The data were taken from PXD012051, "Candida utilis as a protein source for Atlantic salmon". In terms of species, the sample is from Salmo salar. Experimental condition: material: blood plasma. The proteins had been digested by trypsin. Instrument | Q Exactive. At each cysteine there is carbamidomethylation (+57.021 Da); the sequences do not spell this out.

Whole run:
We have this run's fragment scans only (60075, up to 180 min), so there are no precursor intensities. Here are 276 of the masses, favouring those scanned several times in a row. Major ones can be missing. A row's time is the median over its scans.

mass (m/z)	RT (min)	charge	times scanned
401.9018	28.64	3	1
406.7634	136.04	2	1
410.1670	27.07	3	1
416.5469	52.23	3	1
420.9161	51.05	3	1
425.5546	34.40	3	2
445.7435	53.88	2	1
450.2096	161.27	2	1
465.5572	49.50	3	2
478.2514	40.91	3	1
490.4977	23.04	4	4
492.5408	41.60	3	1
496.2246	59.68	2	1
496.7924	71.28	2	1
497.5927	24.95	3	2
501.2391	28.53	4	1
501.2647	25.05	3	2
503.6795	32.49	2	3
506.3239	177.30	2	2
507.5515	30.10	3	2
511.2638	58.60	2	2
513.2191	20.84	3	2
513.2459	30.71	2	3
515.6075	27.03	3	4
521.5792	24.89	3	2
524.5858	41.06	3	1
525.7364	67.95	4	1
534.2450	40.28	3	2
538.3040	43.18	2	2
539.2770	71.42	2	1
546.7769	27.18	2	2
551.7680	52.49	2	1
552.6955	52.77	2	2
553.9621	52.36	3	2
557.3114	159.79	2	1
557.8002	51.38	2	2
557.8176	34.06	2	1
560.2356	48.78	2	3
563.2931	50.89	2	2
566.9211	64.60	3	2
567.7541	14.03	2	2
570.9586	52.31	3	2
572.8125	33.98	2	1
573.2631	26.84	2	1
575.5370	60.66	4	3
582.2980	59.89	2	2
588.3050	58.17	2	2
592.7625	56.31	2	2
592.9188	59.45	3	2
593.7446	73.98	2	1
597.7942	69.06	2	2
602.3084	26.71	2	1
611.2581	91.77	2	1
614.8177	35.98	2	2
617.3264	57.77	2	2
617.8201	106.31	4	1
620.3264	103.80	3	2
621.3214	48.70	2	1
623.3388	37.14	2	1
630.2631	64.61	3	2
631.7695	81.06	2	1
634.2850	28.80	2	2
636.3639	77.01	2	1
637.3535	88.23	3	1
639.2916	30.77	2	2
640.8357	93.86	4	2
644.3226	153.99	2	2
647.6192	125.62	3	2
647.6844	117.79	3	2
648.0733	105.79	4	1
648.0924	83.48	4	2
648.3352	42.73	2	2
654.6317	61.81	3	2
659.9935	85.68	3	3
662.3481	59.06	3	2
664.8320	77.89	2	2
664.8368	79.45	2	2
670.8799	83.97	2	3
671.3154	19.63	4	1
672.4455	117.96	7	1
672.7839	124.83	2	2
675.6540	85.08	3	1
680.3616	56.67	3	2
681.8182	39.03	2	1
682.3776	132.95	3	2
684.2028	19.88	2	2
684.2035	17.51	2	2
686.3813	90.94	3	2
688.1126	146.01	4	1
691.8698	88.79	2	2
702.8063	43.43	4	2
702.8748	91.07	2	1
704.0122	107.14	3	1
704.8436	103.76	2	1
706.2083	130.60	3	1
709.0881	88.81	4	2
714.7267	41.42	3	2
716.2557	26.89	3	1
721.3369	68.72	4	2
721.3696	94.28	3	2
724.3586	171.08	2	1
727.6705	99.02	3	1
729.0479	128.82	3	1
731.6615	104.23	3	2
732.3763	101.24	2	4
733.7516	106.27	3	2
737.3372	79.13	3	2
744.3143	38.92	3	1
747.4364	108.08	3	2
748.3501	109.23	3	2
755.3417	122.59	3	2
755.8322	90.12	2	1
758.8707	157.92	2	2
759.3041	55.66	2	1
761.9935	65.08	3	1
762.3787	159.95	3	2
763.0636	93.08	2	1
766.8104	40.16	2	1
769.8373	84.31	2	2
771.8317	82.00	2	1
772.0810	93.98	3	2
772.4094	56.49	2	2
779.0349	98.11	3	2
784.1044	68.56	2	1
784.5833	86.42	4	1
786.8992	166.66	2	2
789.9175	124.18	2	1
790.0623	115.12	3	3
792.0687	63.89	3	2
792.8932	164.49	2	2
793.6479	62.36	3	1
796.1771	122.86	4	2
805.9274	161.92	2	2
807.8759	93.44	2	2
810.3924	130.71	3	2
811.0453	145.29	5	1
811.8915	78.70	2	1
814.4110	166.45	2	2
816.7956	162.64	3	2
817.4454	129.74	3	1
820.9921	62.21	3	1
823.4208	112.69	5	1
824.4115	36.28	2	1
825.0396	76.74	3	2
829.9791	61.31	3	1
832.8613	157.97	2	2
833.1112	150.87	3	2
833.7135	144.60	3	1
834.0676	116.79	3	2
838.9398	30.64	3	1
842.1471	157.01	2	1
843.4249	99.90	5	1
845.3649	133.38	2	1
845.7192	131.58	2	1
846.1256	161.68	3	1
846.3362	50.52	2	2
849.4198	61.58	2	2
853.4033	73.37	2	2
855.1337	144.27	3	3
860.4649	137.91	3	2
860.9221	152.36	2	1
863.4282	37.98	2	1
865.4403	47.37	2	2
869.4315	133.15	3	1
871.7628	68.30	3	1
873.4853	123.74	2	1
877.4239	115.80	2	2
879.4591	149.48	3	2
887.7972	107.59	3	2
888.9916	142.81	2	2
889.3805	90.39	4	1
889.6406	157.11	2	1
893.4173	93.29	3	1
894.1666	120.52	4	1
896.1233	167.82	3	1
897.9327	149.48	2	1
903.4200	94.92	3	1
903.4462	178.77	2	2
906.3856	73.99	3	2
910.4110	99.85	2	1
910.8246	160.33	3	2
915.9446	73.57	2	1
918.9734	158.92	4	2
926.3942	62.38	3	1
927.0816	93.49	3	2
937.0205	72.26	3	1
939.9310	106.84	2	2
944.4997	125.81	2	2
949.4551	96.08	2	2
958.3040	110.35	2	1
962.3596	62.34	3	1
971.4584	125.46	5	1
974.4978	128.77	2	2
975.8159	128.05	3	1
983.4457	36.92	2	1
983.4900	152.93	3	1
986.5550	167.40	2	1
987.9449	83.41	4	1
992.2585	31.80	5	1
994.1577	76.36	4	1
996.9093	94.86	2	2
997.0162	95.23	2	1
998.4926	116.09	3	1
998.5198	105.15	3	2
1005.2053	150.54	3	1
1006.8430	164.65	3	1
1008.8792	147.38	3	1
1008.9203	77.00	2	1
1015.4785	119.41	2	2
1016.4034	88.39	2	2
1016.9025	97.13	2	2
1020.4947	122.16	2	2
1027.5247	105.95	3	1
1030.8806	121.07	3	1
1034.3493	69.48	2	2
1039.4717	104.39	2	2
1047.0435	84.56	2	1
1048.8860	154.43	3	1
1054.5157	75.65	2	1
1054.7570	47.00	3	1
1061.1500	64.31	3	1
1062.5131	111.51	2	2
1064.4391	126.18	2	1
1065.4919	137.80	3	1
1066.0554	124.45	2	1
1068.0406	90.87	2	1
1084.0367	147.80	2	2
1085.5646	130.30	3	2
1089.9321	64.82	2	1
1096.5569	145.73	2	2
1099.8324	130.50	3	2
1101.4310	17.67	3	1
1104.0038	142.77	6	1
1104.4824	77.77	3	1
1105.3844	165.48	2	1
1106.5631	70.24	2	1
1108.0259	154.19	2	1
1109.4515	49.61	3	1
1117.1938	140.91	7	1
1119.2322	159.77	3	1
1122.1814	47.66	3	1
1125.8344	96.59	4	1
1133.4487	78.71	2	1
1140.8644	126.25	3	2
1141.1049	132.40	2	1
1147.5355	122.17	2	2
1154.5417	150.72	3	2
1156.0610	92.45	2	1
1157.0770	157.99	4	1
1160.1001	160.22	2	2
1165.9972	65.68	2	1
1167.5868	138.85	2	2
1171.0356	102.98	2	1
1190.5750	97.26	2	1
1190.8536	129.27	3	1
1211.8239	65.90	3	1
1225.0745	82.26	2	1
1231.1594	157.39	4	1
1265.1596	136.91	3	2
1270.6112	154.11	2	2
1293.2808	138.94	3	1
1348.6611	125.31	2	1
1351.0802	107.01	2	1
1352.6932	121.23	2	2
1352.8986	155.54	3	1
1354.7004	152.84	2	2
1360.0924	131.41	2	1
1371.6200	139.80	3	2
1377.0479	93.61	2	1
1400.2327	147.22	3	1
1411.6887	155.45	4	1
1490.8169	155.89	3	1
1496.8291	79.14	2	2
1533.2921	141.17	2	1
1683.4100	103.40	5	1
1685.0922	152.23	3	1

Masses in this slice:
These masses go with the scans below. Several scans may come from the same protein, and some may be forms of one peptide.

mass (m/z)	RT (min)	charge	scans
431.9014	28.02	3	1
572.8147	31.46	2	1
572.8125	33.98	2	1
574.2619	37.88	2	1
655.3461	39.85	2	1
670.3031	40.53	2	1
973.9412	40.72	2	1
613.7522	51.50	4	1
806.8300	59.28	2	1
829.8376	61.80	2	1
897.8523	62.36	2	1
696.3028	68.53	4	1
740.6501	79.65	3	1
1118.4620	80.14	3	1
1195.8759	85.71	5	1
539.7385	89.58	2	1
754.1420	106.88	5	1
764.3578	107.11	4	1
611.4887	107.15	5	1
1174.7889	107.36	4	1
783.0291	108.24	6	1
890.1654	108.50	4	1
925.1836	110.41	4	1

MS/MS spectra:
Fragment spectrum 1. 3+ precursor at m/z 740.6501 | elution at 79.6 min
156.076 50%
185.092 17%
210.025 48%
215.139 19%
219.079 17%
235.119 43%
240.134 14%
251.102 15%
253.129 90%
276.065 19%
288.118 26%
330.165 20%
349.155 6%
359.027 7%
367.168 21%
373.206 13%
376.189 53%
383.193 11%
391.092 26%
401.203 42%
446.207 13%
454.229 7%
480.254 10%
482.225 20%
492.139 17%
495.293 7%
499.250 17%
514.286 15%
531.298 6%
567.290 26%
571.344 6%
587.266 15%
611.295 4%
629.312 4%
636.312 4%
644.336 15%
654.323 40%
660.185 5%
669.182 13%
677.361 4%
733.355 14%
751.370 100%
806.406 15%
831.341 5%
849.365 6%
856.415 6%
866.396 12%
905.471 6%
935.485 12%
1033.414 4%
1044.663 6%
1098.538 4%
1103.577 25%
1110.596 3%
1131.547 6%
Top candidate: LTDAIDATCDDYDPSSINPH (confident)
Source protein: Albumin 1 (alb1, P21848) (or a close relative)
Assigned peaks: 156.076 -> y1, 185.092 -> int. PS, 215.139 -> b2, 235.119 -> y2-18, 253.129 -> y2, 276.065 -> int. CD, 288.118 -> int. TDA, 330.165 -> b3, 367.168 -> y3, 373.206 -> a4, 376.189 -> y7^2+, 383.193 -> b4-18, 391.092 -> int. CDD, 401.203 -> b4, 480.254 -> y4, 492.139 -> int. TCDD, 499.250 -> int. PSSIN, 514.286 -> b5, 567.290 -> y5, 611.295 -> b6-18, 629.312 -> b6, 636.312 -> y6-18, 654.323 -> y6, 733.355 -> y7-18, 751.370 -> y7, 849.365 -> y8-17, 866.396 -> y8

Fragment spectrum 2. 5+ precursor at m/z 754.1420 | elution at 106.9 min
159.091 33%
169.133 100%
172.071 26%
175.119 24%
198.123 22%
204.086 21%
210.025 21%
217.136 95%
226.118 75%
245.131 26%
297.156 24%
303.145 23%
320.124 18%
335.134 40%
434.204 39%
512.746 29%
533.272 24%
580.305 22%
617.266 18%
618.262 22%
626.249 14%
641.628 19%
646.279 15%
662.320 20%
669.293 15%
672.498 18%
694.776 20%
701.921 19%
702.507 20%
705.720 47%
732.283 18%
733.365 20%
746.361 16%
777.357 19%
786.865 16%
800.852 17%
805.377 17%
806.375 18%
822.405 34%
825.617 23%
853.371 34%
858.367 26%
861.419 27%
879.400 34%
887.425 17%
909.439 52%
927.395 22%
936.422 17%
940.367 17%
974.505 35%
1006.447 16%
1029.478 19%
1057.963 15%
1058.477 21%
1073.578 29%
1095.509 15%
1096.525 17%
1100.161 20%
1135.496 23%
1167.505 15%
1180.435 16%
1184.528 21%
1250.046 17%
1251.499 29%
Top candidate: IMPQASFDQLHMVSETVHDVLHACCKDEQGHF (probable)
Source protein: Albumin 1 (alb1, P21848)
Assigned peaks: 217.136 -> a2, 245.131 -> b2, 297.156 -> int. PQA, 303.145 -> y2, 434.204 -> int. QASF, 617.266 -> y5, 618.262 -> y15^3+, 626.249 -> y10^2+, 646.279 -> int. PQASFD, 694.776 -> y11^2+, 732.283 -> y6, 800.852 -> y13^2+, 858.367 -> y14^2+, 1180.435 -> y9, 1184.528 -> y20^2+, 1250.046 -> y21^2+, 1251.499 -> y10

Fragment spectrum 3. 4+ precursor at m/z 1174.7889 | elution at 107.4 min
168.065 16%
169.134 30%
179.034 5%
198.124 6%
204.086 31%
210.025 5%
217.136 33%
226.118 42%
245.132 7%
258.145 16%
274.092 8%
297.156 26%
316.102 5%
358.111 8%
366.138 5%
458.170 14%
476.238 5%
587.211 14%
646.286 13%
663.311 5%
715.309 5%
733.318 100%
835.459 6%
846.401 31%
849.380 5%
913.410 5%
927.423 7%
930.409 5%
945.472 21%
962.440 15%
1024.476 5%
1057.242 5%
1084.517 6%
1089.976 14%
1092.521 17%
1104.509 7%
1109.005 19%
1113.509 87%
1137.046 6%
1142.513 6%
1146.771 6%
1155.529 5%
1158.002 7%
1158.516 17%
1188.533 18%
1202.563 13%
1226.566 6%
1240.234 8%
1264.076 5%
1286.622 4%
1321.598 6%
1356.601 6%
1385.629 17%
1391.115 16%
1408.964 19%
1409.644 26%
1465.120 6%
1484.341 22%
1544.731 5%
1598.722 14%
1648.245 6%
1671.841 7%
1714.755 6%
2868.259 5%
Top candidate: IMPQASFDQLHMVSETVHDVLHACCKDEQGHFVLPCAEEK via the M+3 peak (possible); else IMPQASFDQ[Deamidated]LHMVSETVHDVLHACCKDEQGHFVLPCAEEK via the M+2 peak (unlikely); else IMPQ[Deamidated]ASFDQLHMVSETVHDVLHACCKDEQGHFVLPCAEEK via the M+2 peak (unlikely); else IMPQASFDQLHMVSETVHDVLHACCKDEQ[Deamidated]GHFVLPCAEEK via the M+2 peak (unlikely)
Either deamidation, or the instrument picked a heavier isotope.
Source protein: Albumin 1 (alb1, P21848)
Assigned peaks for the first candidate: 217.136 -> a2, 245.132 -> b2, 258.145 -> y2-18, 297.156 -> int. PQA, 458.170 -> int. PCAE, 476.238 -> y4, 587.211 -> int. PCAEE, 646.286 -> int. PQASFD, 715.309 -> y6-18, 733.318 -> y6, 846.401 -> y7, 849.380 -> b15-17^2+, 945.472 -> y8, 1142.513 -> y29^3+, 1155.529 -> b30^3+, 1158.002 -> y19^2+, 1264.076 -> y21^2+, 1286.622 -> y11, 1321.598 -> y22^2+

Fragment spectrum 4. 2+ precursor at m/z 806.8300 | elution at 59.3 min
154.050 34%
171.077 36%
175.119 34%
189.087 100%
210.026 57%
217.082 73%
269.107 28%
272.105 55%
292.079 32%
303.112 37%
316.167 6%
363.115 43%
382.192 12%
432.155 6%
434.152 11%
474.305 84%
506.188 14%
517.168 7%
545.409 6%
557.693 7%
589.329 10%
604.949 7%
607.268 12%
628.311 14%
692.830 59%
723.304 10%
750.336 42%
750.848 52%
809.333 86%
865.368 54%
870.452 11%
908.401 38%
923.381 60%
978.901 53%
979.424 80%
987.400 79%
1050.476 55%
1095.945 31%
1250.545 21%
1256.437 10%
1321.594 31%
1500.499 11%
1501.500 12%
Top candidate: MCAAEAAVSDD[Dehydrated]SFEK (possible); else MCAAEAAVSD[Dehydrated]DSFEK (unlikely); else MCAAEAAVSDDSFE[Dehydrated]K (unlikely); else MCAAEAAVSDDS[Dehydrated]FEK (unlikely)
The site of the modification is ambiguous.
Source protein: Albumin 1 (alb1, P21848)
Assigned peaks for the first candidate: 292.079 -> b2, 303.112 -> int. CAA, 363.115 -> b3, 432.155 -> int. CAAE, 434.152 -> b4, 607.268 -> y5, 809.333 -> y7, 908.401 -> y8, 979.424 -> y9, 1050.476 -> y10, 1250.545 -> y12, 1321.594 -> y13

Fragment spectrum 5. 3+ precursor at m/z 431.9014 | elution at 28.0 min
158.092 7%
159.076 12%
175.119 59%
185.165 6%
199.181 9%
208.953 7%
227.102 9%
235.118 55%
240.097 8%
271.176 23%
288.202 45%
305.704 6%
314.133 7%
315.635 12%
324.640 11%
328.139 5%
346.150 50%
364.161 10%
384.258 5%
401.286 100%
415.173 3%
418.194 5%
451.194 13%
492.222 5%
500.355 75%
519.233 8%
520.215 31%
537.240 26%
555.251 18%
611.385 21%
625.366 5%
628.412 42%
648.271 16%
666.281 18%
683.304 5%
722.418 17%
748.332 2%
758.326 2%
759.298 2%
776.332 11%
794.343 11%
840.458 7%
Top candidate: HPESSQQVILR (confident)
Source protein: Albumin 1 (alb1, P21848) (or a close relative)
Assigned peaks: 158.092 -> y1-17, 175.119 -> y1, 227.102 -> int. PE, 235.118 -> b2, 271.176 -> y2-17, 288.202 -> y2, 314.133 -> int. PES, 324.640 -> b6-18^2+, 346.150 -> b3-18, 364.161 -> b3, 384.258 -> y3-17, 401.286 -> y3, 451.194 -> b4, 500.355 -> y4, 520.215 -> b5-18, 611.385 -> y5-17, 628.412 -> y5, 648.271 -> b6-18, 666.281 -> b6, 776.332 -> b7-18, 794.343 -> b7

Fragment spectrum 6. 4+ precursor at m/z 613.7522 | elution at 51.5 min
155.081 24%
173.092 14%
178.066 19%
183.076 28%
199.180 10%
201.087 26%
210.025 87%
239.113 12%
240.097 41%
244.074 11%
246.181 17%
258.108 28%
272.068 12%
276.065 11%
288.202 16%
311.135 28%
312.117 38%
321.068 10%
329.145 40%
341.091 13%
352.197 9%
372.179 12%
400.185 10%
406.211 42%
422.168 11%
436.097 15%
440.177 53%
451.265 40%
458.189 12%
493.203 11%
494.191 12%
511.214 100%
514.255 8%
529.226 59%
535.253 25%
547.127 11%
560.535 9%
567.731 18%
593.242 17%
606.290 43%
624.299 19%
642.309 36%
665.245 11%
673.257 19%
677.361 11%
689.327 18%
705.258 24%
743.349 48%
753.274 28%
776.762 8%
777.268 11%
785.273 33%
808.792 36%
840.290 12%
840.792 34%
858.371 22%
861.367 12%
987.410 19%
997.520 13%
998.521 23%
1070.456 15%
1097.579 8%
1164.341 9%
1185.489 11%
Top candidate: EAEQALLQCCDM[Oxidation]EDHAECVK (confident)
Source protein: Albumin 1 (alb1, P21848) (or a close relative)
Assigned peaks: 173.092 -> a2, 183.076 -> b2-18, 201.087 -> b2, 240.097 -> int. EQ-18, 246.181 -> y2, 258.108 -> int. EQ, 276.065 -> int. CD, 311.135 -> int. AEQ-18, 312.117 -> b3-18, 321.068 -> int. CC, 329.145 -> int. AEQ, 372.179 -> y6^2+, 400.185 -> int. AEQA, 406.211 -> y3, 436.097 -> int. CCD, 440.177 -> b4-18, 458.189 -> b4, 511.214 -> b5-18, 529.226 -> b5, 535.253 -> y4, 567.731 -> y9^2+, 606.290 -> y5, 624.299 -> b6-18, 642.309 -> b6, 673.257 -> y11-64^2+, 705.258 -> y11^2+, 743.349 -> y6, 753.274 -> y12-64^2+, 776.762 -> y12-17^2+, 777.268 -> y12-17^2+ iso1, 785.273 -> y12^2+, 840.290 -> y13-18^2+, 840.792 -> y13-17^2+, 858.371 -> y7, 987.410 -> y8, 1070.456 -> y9-64, 1185.489 -> y10-64

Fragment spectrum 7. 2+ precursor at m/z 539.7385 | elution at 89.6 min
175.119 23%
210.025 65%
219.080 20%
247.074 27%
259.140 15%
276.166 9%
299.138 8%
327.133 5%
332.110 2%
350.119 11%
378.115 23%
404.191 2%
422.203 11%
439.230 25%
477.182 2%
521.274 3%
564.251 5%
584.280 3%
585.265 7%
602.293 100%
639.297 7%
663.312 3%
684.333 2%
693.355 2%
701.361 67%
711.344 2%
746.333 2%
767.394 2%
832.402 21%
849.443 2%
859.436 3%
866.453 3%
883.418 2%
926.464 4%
Top candidate: [Formyl]-SMMVYYTR (probable)
Source protein: Albumin 1 (alb1, P21848) (or a close relative)
Assigned peaks: 175.119 -> y1, 219.080 -> a2, 247.074 -> b2, 259.140 -> y2-17, 276.166 -> y2, 299.138 -> int. YY-28, 327.133 -> int. YY, 350.119 -> a3, 378.115 -> b3, 422.203 -> y3-17, 439.230 -> y3, 477.182 -> b4, 584.280 -> y4-18, 585.265 -> y4-17, 602.293 -> y4, 684.333 -> y5-17, 701.361 -> y5, 832.402 -> y6

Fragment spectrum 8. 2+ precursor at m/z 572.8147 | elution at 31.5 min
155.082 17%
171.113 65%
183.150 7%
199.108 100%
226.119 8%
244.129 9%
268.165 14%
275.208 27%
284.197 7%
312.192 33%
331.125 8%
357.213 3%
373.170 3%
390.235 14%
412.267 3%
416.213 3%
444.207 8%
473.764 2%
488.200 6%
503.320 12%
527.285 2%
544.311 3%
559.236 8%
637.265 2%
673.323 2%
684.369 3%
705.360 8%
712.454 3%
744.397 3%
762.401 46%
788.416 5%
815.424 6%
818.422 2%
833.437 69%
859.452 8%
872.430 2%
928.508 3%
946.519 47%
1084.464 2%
Top candidate: [Delta:H(2)C(2)]-TALAGSDIDKK (likely)
Source protein: Albumin 1 (alb1, P21848) (or a close relative), if the peptide is right
Assigned peaks: 171.113 -> a2, 199.108 -> b2, 244.129 -> int. DK, 275.208 -> y2, 284.197 -> a3, 312.192 -> b3, 331.125 -> int. AGSD, 357.213 -> int. IDK, 373.170 -> int. GSDI, 390.235 -> y3, 473.764 -> y9^2+, 503.320 -> y4, 527.285 -> b6, 762.401 -> y7, 815.424 -> y8-18, 833.437 -> y8, 928.508 -> y9-18, 946.519 -> y9

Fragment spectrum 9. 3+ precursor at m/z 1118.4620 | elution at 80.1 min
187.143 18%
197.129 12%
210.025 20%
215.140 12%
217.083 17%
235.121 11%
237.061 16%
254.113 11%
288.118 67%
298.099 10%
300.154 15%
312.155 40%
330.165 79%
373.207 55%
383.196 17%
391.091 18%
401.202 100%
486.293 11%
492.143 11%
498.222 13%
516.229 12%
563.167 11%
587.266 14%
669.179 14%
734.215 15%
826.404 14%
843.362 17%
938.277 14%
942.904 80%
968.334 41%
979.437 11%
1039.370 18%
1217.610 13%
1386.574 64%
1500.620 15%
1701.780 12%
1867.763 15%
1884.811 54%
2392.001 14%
Compared with scan 1, this peptide measures about 1133.44 Da heavier. The peaks in common include that scan's b2, b3 and b4. Shifted by that mass, divided by the ion's charge: that scan's y2 to 1386.574 (y11 here), y3 to 1500.620 (y12 here), y7 to 1884.811 (y16 here), y7^2+ to 942.904 (y16^2+ here).
Top candidate: LTDAIDATCDDYDPSSINPHIAHCCNQSY (probable)
Source protein: Albumin 1 (alb1, P21848) (or a close relative)
Assigned peaks: 187.143 -> a2, 197.129 -> b2-18, 215.140 -> b2, 217.083 -> int. TD, 235.121 -> int. PH, 288.118 -> int. TDA, 298.099 -> int. HC, 300.154 -> int. DAI, 312.155 -> b3-18, 330.165 -> b3, 373.207 -> a4, 383.196 -> b4-18, 391.091 -> int. CDD, 401.202 -> b4, 563.167 -> int. CCNQ, 942.904 -> y16^2+, 968.334 -> y7, 1039.370 -> y8, 1386.574 -> y11, 1500.620 -> y12, 1884.811 -> y16

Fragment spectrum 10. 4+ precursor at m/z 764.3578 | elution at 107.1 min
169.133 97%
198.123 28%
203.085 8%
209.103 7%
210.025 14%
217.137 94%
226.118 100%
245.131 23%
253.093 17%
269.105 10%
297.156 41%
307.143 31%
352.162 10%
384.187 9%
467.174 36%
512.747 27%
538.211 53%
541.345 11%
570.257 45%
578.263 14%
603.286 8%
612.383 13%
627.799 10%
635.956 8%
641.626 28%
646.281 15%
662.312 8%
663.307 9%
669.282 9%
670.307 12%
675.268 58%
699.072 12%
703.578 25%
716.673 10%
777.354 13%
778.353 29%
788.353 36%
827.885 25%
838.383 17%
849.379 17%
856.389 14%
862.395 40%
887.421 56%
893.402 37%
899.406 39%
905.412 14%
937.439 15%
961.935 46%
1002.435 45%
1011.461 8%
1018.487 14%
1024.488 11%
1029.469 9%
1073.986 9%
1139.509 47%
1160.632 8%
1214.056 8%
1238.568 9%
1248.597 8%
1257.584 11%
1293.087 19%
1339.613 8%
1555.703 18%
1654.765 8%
Top candidate: IMPQASFDQLHMVSETVHDVLHACCK via the M+1 peak (probable)
Source protein: Albumin 1 (alb1, P21848) (or a close relative)
Assigned peaks: 198.123 -> int. PQ-28, 209.103 -> int. HA, 217.137 -> a2, 226.118 -> int. PQ, 245.131 -> b2, 253.093 -> int. HD, 269.105 -> int. HM, 297.156 -> int. PQA, 307.143 -> y2, 352.162 -> int. VHD, 384.187 -> int. PQAS, 467.174 -> y3, 538.211 -> y4, 570.257 -> y9^2+, 641.626 -> y16^3+, 646.281 -> int. PQASFD, 675.268 -> y5, 778.353 -> y13^2+, 788.353 -> y6, 827.885 -> y14^2+, 838.383 -> y21^3+, 849.379 -> b15-17^2+, 887.421 -> y7, 893.402 -> y15^2+, 961.935 -> y16^2+, 1018.487 -> y17^2+, 1073.986 -> y18-17^2+, 1139.509 -> y9, 1238.568 -> y10, 1339.613 -> y11, 1555.703 -> y13, 1654.765 -> y14

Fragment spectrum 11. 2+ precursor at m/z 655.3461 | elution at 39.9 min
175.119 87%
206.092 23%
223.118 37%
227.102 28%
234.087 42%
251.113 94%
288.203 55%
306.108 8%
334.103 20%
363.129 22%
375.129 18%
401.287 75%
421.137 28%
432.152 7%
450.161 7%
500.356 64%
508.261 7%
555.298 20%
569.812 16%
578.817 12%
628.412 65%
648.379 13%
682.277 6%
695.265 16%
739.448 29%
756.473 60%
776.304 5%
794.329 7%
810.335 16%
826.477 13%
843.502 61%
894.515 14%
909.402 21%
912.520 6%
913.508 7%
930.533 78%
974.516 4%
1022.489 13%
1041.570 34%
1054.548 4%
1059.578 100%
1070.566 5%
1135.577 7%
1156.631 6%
Against scan 5, the neutral mass is about 16.00 Da heavier. The peaks in common include that scan's y1, y2, y3, y4 and y5. Shifted by that mass: scan 5's b2 to 251.113, b6 to 682.277, b7 to 810.335.
Top candidate: H[Oxidation]PESSQQVILR (likely)
Source protein: Albumin 1 (alb1, P21848) (or a close relative), if the peptide is right
Assigned peaks: 175.119 -> y1, 223.118 -> a2, 227.102 -> int. PE, 251.113 -> b2, 288.203 -> y2, 401.287 -> y3, 500.356 -> y4, 569.812 -> y10-18^2+, 578.817 -> y10^2+, 628.412 -> y5, 682.277 -> b6, 739.448 -> y6-17, 756.473 -> y6, 810.335 -> b7, 826.477 -> y7-17, 843.502 -> y7, 909.402 -> b8, 912.520 -> y8-18, 913.508 -> y8-17, 930.533 -> y8, 1022.489 -> b9, 1041.570 -> y9-18, 1059.578 -> y9, 1135.577 -> b10, 1156.631 -> y10

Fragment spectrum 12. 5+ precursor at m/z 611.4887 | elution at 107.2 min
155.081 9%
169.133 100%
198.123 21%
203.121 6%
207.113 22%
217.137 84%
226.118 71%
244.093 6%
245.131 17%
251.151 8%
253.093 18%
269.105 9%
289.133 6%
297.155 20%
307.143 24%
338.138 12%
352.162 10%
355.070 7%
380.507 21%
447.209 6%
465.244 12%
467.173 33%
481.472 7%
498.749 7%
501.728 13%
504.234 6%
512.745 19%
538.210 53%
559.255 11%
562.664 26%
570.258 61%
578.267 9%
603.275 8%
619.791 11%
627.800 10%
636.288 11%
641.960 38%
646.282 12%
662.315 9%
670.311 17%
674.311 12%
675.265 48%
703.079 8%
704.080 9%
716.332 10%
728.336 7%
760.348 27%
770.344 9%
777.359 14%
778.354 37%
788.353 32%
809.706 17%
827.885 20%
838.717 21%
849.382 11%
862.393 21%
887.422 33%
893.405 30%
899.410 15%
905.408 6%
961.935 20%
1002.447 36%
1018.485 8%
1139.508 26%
Against scan 2, the neutral mass is about 713.27 Da lighter. Recurring here: scan 2's b2. Shifted by that mass, divided by the ion's charge: that scan's y9 to 467.173 (y3 here), y11^2+ to 338.138 (y5^2+ here), y14^2+ to 501.728 (y8^2+ here), y15^3+ to 380.507 (y9^3+ here), y20^2+ to 827.885 (y14^2+ here).
Top candidate: IMPQASFDQLHMVSETVHDVLHACCK (confident)
Source protein: Albumin 1 (alb1, P21848) (or a close relative)
Assigned peaks: 198.123 -> int. PQ-28, 217.137 -> a2, 226.118 -> int. PQ, 244.093 -> int. DQ, 245.131 -> b2, 251.151 -> int. LH, 253.093 -> int. HD, 269.105 -> int. HM, 289.133 -> y2-18, 297.155 -> int. PQA, 307.143 -> y2, 338.138 -> y5^2+, 352.162 -> int. VHD, 380.507 -> y9^3+, 447.209 -> y11^3+, 465.244 -> int. HDVL, 467.173 -> y3, 501.728 -> y8^2+, 538.210 -> y4, 562.664 -> y24^5+, 570.258 -> y9^2+, 619.791 -> y10^2+, 646.282 -> int. PQASFD, 670.311 -> y11^2+, 675.265 -> y5, 760.348 -> y19^3+, 778.354 -> y13^2+, 788.353 -> y6, 827.885 -> y14^2+, 849.382 -> b15-17^2+, 887.422 -> y7, 893.405 -> y15^2+, 899.410 -> b16-18^2+, 961.935 -> y16^2+, 1002.447 -> y8, 1139.508 -> y9

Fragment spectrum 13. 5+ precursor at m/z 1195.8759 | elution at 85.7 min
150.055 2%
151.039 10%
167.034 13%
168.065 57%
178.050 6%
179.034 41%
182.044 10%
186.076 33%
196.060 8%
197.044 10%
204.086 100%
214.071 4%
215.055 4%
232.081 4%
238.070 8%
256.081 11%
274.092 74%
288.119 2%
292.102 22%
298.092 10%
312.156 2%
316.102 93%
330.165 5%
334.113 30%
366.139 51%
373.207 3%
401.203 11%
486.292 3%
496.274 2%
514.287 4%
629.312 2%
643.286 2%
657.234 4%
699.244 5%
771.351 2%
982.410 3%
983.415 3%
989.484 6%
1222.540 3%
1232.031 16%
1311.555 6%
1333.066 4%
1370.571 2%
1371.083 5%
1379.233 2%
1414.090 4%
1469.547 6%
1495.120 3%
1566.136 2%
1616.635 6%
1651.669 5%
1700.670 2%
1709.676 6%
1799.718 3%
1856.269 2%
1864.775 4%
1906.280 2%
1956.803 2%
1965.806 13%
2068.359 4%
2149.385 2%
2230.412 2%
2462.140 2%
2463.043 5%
Top candidate: no confident match

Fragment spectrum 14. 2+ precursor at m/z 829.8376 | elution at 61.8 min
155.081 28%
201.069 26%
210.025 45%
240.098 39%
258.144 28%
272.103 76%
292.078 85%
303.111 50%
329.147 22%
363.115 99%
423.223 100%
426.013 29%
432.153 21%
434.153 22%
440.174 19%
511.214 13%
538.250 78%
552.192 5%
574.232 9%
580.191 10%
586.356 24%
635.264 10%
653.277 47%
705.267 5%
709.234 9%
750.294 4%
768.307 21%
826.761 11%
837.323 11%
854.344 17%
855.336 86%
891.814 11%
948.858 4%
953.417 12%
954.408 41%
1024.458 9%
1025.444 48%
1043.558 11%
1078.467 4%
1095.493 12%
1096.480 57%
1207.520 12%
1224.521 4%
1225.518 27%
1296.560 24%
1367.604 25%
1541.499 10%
Top candidate: MCAAEAAVSDDS[Formyl]FEK (probable)
Source protein: Albumin 1 (alb1, P21848)
Assigned peaks: 258.144 -> y2-18, 292.078 -> b2, 303.111 -> int. CAA, 363.115 -> b3, 423.223 -> y3, 432.153 -> int. CAAE, 434.153 -> b4, 538.250 -> y4, 635.264 -> y5-18, 653.277 -> y5, 705.267 -> b7, 750.294 -> y6-18, 768.307 -> y6, 837.323 -> y7-18, 855.336 -> y7, 954.408 -> y8, 1025.444 -> y9, 1078.467 -> y10-18, 1096.480 -> y10, 1207.520 -> y11-18, 1225.518 -> y11, 1296.560 -> y12, 1367.604 -> y13

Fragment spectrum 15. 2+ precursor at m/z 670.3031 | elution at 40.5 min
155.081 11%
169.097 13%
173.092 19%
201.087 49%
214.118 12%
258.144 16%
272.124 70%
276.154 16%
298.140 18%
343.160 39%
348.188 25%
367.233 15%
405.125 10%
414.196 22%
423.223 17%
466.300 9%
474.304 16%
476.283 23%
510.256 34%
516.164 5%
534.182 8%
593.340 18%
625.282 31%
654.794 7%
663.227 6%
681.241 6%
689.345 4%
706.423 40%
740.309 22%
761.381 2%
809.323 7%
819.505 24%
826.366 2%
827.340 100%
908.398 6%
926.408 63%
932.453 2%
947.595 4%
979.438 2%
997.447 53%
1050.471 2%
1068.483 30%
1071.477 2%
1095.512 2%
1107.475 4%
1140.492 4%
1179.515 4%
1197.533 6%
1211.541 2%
Top candidate: AAEAAVSDDSFEK (confident)
Source protein: Albumin 1 (alb1, P21848)
Assigned peaks: 173.092 -> int. AE-28, 201.087 -> int. AE, 258.144 -> y2-18, 272.124 -> b3, 276.154 -> y2, 343.160 -> b4, 405.125 -> int. SDDS, 414.196 -> b5, 423.223 -> y3, 510.256 -> y4, 625.282 -> y5, 740.309 -> y6, 809.323 -> y7-18, 827.340 -> y7, 908.398 -> y8-18, 926.408 -> y8, 979.438 -> y9-18, 997.447 -> y9, 1050.471 -> y10-18, 1068.483 -> y10, 1179.515 -> y11-18, 1197.533 -> y11

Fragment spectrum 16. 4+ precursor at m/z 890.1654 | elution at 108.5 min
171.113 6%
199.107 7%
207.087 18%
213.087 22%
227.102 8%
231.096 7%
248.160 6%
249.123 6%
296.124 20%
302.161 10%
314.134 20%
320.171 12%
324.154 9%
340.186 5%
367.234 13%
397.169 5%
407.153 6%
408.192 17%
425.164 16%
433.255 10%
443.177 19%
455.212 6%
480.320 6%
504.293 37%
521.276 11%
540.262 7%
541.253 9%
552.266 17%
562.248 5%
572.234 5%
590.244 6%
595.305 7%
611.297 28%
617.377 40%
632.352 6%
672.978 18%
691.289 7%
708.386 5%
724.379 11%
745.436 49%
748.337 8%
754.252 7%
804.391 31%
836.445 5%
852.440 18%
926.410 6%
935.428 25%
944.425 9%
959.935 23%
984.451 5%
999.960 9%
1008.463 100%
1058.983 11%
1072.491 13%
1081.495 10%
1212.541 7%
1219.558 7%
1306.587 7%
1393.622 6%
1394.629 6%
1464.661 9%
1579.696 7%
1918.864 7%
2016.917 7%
Top candidate: H[Oxidation]CILAIQPDTEFTPPELDASSFHMGPELCTK (likely)
Source protein: Albumin 1 (alb1, P21848) (or a close relative), if the peptide is right
Assigned peaks: 171.113 -> int. TP-28, 199.107 -> int. TP, 213.087 -> int. PD, 227.102 -> int. PE, 231.096 -> int. TE, 248.160 -> y2, 249.123 -> int. FT, 296.124 -> int. PDT-18, 314.134 -> int. PDT, 324.154 -> int. PPE, 340.186 -> int. PEL, 408.192 -> y3, 443.177 -> int. PDTE, 455.212 -> int. PELD, 521.276 -> y4, 540.262 -> b4, 552.266 -> int. PPELD, 590.244 -> int. PDTEF, 611.297 -> b5, 691.289 -> int. PDTEFT, 724.379 -> b6, 804.391 -> y7, 852.440 -> b7, 935.428 -> y8, 959.935 -> y17^2+, 1008.463 -> y18^2+, 1058.983 -> y19^2+, 1072.491 -> y9, 1219.558 -> y10, 1306.587 -> y11, 1393.622 -> y12, 1394.629 -> y12 iso1, 1464.661 -> y13, 1579.696 -> y14, 1918.864 -> y17

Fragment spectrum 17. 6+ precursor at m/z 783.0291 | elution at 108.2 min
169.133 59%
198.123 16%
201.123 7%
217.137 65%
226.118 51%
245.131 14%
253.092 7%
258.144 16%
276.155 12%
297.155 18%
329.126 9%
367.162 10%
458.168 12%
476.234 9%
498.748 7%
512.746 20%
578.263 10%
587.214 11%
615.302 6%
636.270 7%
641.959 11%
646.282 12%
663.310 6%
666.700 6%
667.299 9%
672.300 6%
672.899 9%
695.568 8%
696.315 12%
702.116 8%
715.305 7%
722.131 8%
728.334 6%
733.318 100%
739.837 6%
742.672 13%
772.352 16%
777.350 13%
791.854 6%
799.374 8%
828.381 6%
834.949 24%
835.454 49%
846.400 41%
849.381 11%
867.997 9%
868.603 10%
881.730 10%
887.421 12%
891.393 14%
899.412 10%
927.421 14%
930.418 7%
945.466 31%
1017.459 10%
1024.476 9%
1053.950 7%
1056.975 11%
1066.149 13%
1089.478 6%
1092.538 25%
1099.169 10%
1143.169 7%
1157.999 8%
Compared with scan 2, the neutral mass is about 926.46 Da heavier. Shared peaks include scan 2's b2. Shifted by that mass, divided by the ion's charge: that scan's y10^2+ to 1089.478 (y18^2+ here), y11^2+ to 1157.999 (y19^2+ here).
Top candidate: IMPQASFDQLHMVSETVHDVLHACCKDEQGHFVLPCAEEK (probable)
Source protein: Albumin 1 (alb1, P21848)
Assigned peaks: 198.123 -> int. PQ-28, 201.123 -> int. TV, 217.137 -> a2, 226.118 -> int. PQ, 245.131 -> b2, 253.092 -> int. HD, 258.144 -> y2-18, 276.155 -> y2, 297.155 -> int. PQA, 329.126 -> int. PCA, 367.162 -> y6^2+, 458.168 -> int. PCAE, 476.234 -> y4, 587.214 -> int. PCAEE, 615.302 -> y10^2+, 636.270 -> y5, 646.282 -> int. PQASFD, 715.305 -> y6-18, 733.318 -> y6, 846.400 -> y7, 849.381 -> b15-17^2+, 899.412 -> b16-18^2+, 945.466 -> y8, 1053.950 -> y17^2+, 1089.478 -> y18^2+, 1092.538 -> y9, 1157.999 -> y19^2+

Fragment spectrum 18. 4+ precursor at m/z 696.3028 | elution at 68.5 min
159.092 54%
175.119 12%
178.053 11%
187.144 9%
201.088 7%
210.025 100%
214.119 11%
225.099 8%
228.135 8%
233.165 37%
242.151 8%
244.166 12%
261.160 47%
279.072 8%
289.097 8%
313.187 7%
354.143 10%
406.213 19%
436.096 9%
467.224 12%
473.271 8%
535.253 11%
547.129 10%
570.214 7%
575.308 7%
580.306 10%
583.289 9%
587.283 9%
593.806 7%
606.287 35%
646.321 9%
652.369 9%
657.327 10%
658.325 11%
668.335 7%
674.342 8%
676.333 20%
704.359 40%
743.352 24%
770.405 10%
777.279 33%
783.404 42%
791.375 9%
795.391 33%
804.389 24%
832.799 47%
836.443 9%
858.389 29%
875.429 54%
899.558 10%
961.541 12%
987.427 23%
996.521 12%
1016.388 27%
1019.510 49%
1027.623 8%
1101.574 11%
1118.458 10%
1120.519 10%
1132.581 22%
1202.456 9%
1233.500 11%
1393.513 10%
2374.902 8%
Against scan 6, the neutral mass is about 330.20 Da heavier. Shared peaks include scan 6's y3, y4, y5, y6, y7 and y8.
Top candidate: FAKEAEQALLQCCDMEDHAECVK (confident)
Source protein: Albumin 1 (alb1, P21848) (or a close relative)
Assigned peaks: 313.187 -> int. QAL, 406.213 -> y3, 436.096 -> int. CCD, 535.253 -> y4, 606.287 -> y5, 658.325 -> b6-18, 676.333 -> b6, 743.352 -> y6, 777.279 -> y12^2+, 804.389 -> b7, 832.799 -> y13-17^2+, 858.389 -> y7, 875.429 -> b8, 987.427 -> y8, 1101.574 -> b10, 1118.458 -> y9, 1233.500 -> y10, 1393.513 -> y11

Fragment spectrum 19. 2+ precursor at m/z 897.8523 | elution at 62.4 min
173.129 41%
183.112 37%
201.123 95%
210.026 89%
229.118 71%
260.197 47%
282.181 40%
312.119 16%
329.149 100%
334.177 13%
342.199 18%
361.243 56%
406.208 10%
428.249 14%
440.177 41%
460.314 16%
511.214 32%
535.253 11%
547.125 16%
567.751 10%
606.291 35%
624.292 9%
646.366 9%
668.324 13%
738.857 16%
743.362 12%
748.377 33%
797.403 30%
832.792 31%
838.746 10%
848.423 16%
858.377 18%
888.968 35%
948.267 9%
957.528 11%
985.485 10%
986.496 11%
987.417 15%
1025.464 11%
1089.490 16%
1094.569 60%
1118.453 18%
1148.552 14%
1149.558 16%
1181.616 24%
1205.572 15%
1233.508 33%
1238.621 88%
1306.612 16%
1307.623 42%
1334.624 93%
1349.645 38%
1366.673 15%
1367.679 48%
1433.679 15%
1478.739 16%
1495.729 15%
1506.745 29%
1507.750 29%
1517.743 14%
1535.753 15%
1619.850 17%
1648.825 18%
Against scan 18, this peptide measures about 987.49 Da lighter. Recurring here: that scan's y3, y4, y5, y6, y7, y8, y9 and y10.
Top candidate: LQCCDMEDHAECVK (probable)
Source protein: Albumin 1 (alb1, P21848) (or a close relative)
Assigned peaks: 406.208 -> y3, 535.253 -> y4, 606.291 -> y5, 743.362 -> y6, 832.792 -> y13-17^2+, 858.377 -> y7, 987.417 -> y8, 1118.453 -> y9, 1233.508 -> y10

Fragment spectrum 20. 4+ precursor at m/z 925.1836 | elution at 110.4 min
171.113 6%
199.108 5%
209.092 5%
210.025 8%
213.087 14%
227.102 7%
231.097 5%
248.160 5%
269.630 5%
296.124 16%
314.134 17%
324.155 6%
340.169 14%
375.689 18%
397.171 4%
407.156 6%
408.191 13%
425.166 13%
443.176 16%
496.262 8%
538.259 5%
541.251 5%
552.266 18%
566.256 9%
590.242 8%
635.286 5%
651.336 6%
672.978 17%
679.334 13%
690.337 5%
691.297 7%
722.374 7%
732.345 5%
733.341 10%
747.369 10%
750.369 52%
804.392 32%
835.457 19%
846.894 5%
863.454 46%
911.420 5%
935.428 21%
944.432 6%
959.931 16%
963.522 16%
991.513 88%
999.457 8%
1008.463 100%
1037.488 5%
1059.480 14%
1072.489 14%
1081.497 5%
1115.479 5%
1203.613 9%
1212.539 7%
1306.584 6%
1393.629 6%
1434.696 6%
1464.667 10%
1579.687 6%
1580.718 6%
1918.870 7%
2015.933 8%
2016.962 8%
Top candidate: RHCILAIQPDTEFTPPELDASSFHMGPELCTK (probable)
Source protein: Albumin 1 (alb1, P21848) (or a close relative)
Assigned peaks: 248.160 -> y2, 296.124 -> int. PDT-18, 314.134 -> int. PDT, 324.155 -> int. PPE, 408.191 -> y3, 443.176 -> int. PDTE, 552.266 -> int. PPELD, 590.242 -> int. PDTEF, 691.297 -> int. PDTEFT, 747.369 -> y6, 804.392 -> y7, 846.894 -> y15^2+, 911.420 -> y16^2+, 935.428 -> y8, 959.931 -> y17^2+, 999.457 -> y18-18^2+, 1008.463 -> y18^2+, 1072.489 -> y9, 1306.584 -> y11, 1393.629 -> y12, 1434.696 -> b12, 1464.667 -> y13, 1579.687 -> y14, 1580.718 -> b28-17^2+, 1918.870 -> y17, 2015.933 -> y18

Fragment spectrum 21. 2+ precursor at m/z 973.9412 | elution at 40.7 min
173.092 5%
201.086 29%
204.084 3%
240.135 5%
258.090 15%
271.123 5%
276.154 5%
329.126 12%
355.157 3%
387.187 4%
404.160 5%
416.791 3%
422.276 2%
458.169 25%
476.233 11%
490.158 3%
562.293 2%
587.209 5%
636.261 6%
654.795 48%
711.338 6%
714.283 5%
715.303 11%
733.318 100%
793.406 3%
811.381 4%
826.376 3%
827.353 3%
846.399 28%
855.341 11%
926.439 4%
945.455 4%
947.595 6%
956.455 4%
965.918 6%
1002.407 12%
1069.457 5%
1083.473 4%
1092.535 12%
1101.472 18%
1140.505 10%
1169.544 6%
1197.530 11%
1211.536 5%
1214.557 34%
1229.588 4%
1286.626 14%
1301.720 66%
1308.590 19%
Against scan 17, the neutral mass is about 2746.26 Da lighter. Shared peaks include that scan's y2, y4, y5, y6, y7, y8 and y9.
Top candidate: CKDEQGHFVLPCAEEK (confident)
Source protein: Albumin 1 (alb1, P21848)
Assigned peaks: 173.092 -> int. AE-28, 201.086 -> int. AE, 258.090 -> int. PC, 271.123 -> b2-18, 276.154 -> y2, 329.126 -> int. PCA, 387.187 -> y3-18, 404.160 -> b3, 458.169 -> int. PCAE, 476.233 -> y4, 490.158 -> int. CAEE, 587.209 -> int. PCAEE, 636.261 -> y5, 715.303 -> y6-18, 733.318 -> y6, 827.353 -> b14-18^2+, 846.399 -> y7, 855.341 -> b7, 945.455 -> y8, 1002.407 -> b8, 1083.473 -> b9-18, 1092.535 -> y9, 1101.472 -> b9, 1197.530 -> b10-17, 1214.557 -> b10, 1229.588 -> y10, 1286.626 -> y11

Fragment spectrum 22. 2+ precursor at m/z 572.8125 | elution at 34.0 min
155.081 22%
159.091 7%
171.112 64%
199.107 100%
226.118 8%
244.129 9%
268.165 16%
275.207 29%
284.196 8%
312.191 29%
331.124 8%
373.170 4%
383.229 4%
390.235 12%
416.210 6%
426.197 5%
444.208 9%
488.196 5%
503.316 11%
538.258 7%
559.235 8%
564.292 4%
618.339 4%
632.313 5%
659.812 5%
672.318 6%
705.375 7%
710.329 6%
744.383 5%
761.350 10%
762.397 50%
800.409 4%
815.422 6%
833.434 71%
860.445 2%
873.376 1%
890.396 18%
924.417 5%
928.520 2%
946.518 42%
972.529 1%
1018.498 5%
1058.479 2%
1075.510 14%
Top candidate: [Delta:H(2)C(2)]-TALAGSDIDKK (probable)
Source protein: Albumin 1 (alb1, P21848) (or a close relative)
Assigned peaks: 171.112 -> a2, 199.107 -> b2, 244.129 -> int. DK, 275.207 -> y2, 284.196 -> a3, 312.191 -> b3, 331.124 -> int. AGSD, 373.170 -> int. GSDI, 383.229 -> b4, 390.235 -> y3, 503.316 -> y4, 618.339 -> y5, 705.375 -> y6, 744.383 -> y7-18, 762.397 -> y7, 815.422 -> y8-18, 833.434 -> y8, 946.518 -> y9

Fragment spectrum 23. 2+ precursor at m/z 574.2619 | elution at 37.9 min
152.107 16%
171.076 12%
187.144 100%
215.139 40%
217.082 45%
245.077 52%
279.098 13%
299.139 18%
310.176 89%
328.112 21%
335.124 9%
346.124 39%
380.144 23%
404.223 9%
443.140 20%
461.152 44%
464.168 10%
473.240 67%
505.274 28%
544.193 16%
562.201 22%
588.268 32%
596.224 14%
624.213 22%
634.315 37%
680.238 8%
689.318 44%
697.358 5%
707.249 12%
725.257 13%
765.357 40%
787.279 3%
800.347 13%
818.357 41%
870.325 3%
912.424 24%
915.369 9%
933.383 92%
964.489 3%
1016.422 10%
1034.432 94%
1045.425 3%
Top candidate: ITDETDYYK (confident)
Source protein: Albumin 1 (alb1, P21848) (or a close relative)
Assigned peaks: 187.144 -> a2, 215.139 -> b2, 217.082 -> int. TD, 245.077 -> int. DE, 279.098 -> int. DY, 310.176 -> y2, 328.112 -> int. TDE-18, 346.124 -> int. TDE, 380.144 -> int. TDY, 461.152 -> int. DETD, 473.240 -> y3, 588.268 -> y4, 689.318 -> y5, 800.347 -> y6-18, 818.357 -> y6, 915.369 -> y7-18, 933.383 -> y7, 1016.422 -> y8-18, 1034.432 -> y8

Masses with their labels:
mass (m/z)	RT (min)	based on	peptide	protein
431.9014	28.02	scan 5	HPESSQQVILR	alb1 (or a close relative)
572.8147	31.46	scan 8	[Delta:H(2)C(2)]-TALAGSDIDKK (uncertain)	alb1 (or a close relative), if the peptide is right
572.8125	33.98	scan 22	[Delta:H(2)C(2)]-TALAGSDIDKK	alb1 (or a close relative)
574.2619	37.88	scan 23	ITDETDYYK	alb1 (or a close relative)
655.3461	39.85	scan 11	H[Oxidation]PESSQQVILR (uncertain)	alb1 (or a close relative), if the peptide is right
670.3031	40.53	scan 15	AAEAAVSDDSFEK	alb1
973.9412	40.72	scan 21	CKDEQGHFVLPCAEEK	alb1
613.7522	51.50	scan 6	EAEQALLQCCDM[Oxidation]EDHAECVK	alb1 (or a close relative)
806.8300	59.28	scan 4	MCAAEAAVSDD[Dehydrated]SFEK (site uncertain)	alb1
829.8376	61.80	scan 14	MCAAEAAVSDDS[Formyl]FEK	alb1
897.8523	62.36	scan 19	LQCCDMEDHAECVK	alb1 (or a close relative)
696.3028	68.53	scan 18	FAKEAEQALLQCCDMEDHAECVK	alb1 (or a close relative)
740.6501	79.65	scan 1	LTDAIDATCDDYDPSSINPH	alb1 (or a close relative)
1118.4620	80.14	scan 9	LTDAIDATCDDYDPSSINPHIAHCCNQSY	alb1 (or a close relative)
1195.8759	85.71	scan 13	not assigned	-
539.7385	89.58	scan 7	[Formyl]-SMMVYYTR	alb1 (or a close relative)
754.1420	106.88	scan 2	IMPQASFDQLHMVSETVHDVLHACCKDEQGHF	alb1
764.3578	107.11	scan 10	IMPQASFDQLHMVSETVHDVLHACCK via the M+1 peak	alb1 (or a close relative)
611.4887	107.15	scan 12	IMPQASFDQLHMVSETVHDVLHACCK	alb1 (or a close relative)
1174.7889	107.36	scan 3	IMPQASFDQLHMVSETVHDVLHACCKDEQGHFVLPCAEEK via the M+3 peak (uncertain)	alb1
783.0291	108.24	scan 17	IMPQASFDQLHMVSETVHDVLHACCKDEQGHFVLPCAEEK	alb1
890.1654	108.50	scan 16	H[Oxidation]CILAIQPDTEFTPPELDASSFHMGPELCTK (uncertain)	alb1 (or a close relative), if the peptide is right
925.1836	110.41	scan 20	RHCILAIQPDTEFTPPELDASSFHMGPELCTK	alb1 (or a close relative)

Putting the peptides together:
- Scans 1, 2, 3, 4, 5, 6, 7, 9, 10, 12, 14, 15, 17, 18, 19, 20, 21, 22 and 23: 16 peptides of Albumin 1 (alb1, P21848). These scans cover residues 358-411, 413-504 and 508-539 of its 608 residues. 11 of the peptides could also come from a close relative. Scans 8, 11 and 16 may belong here too.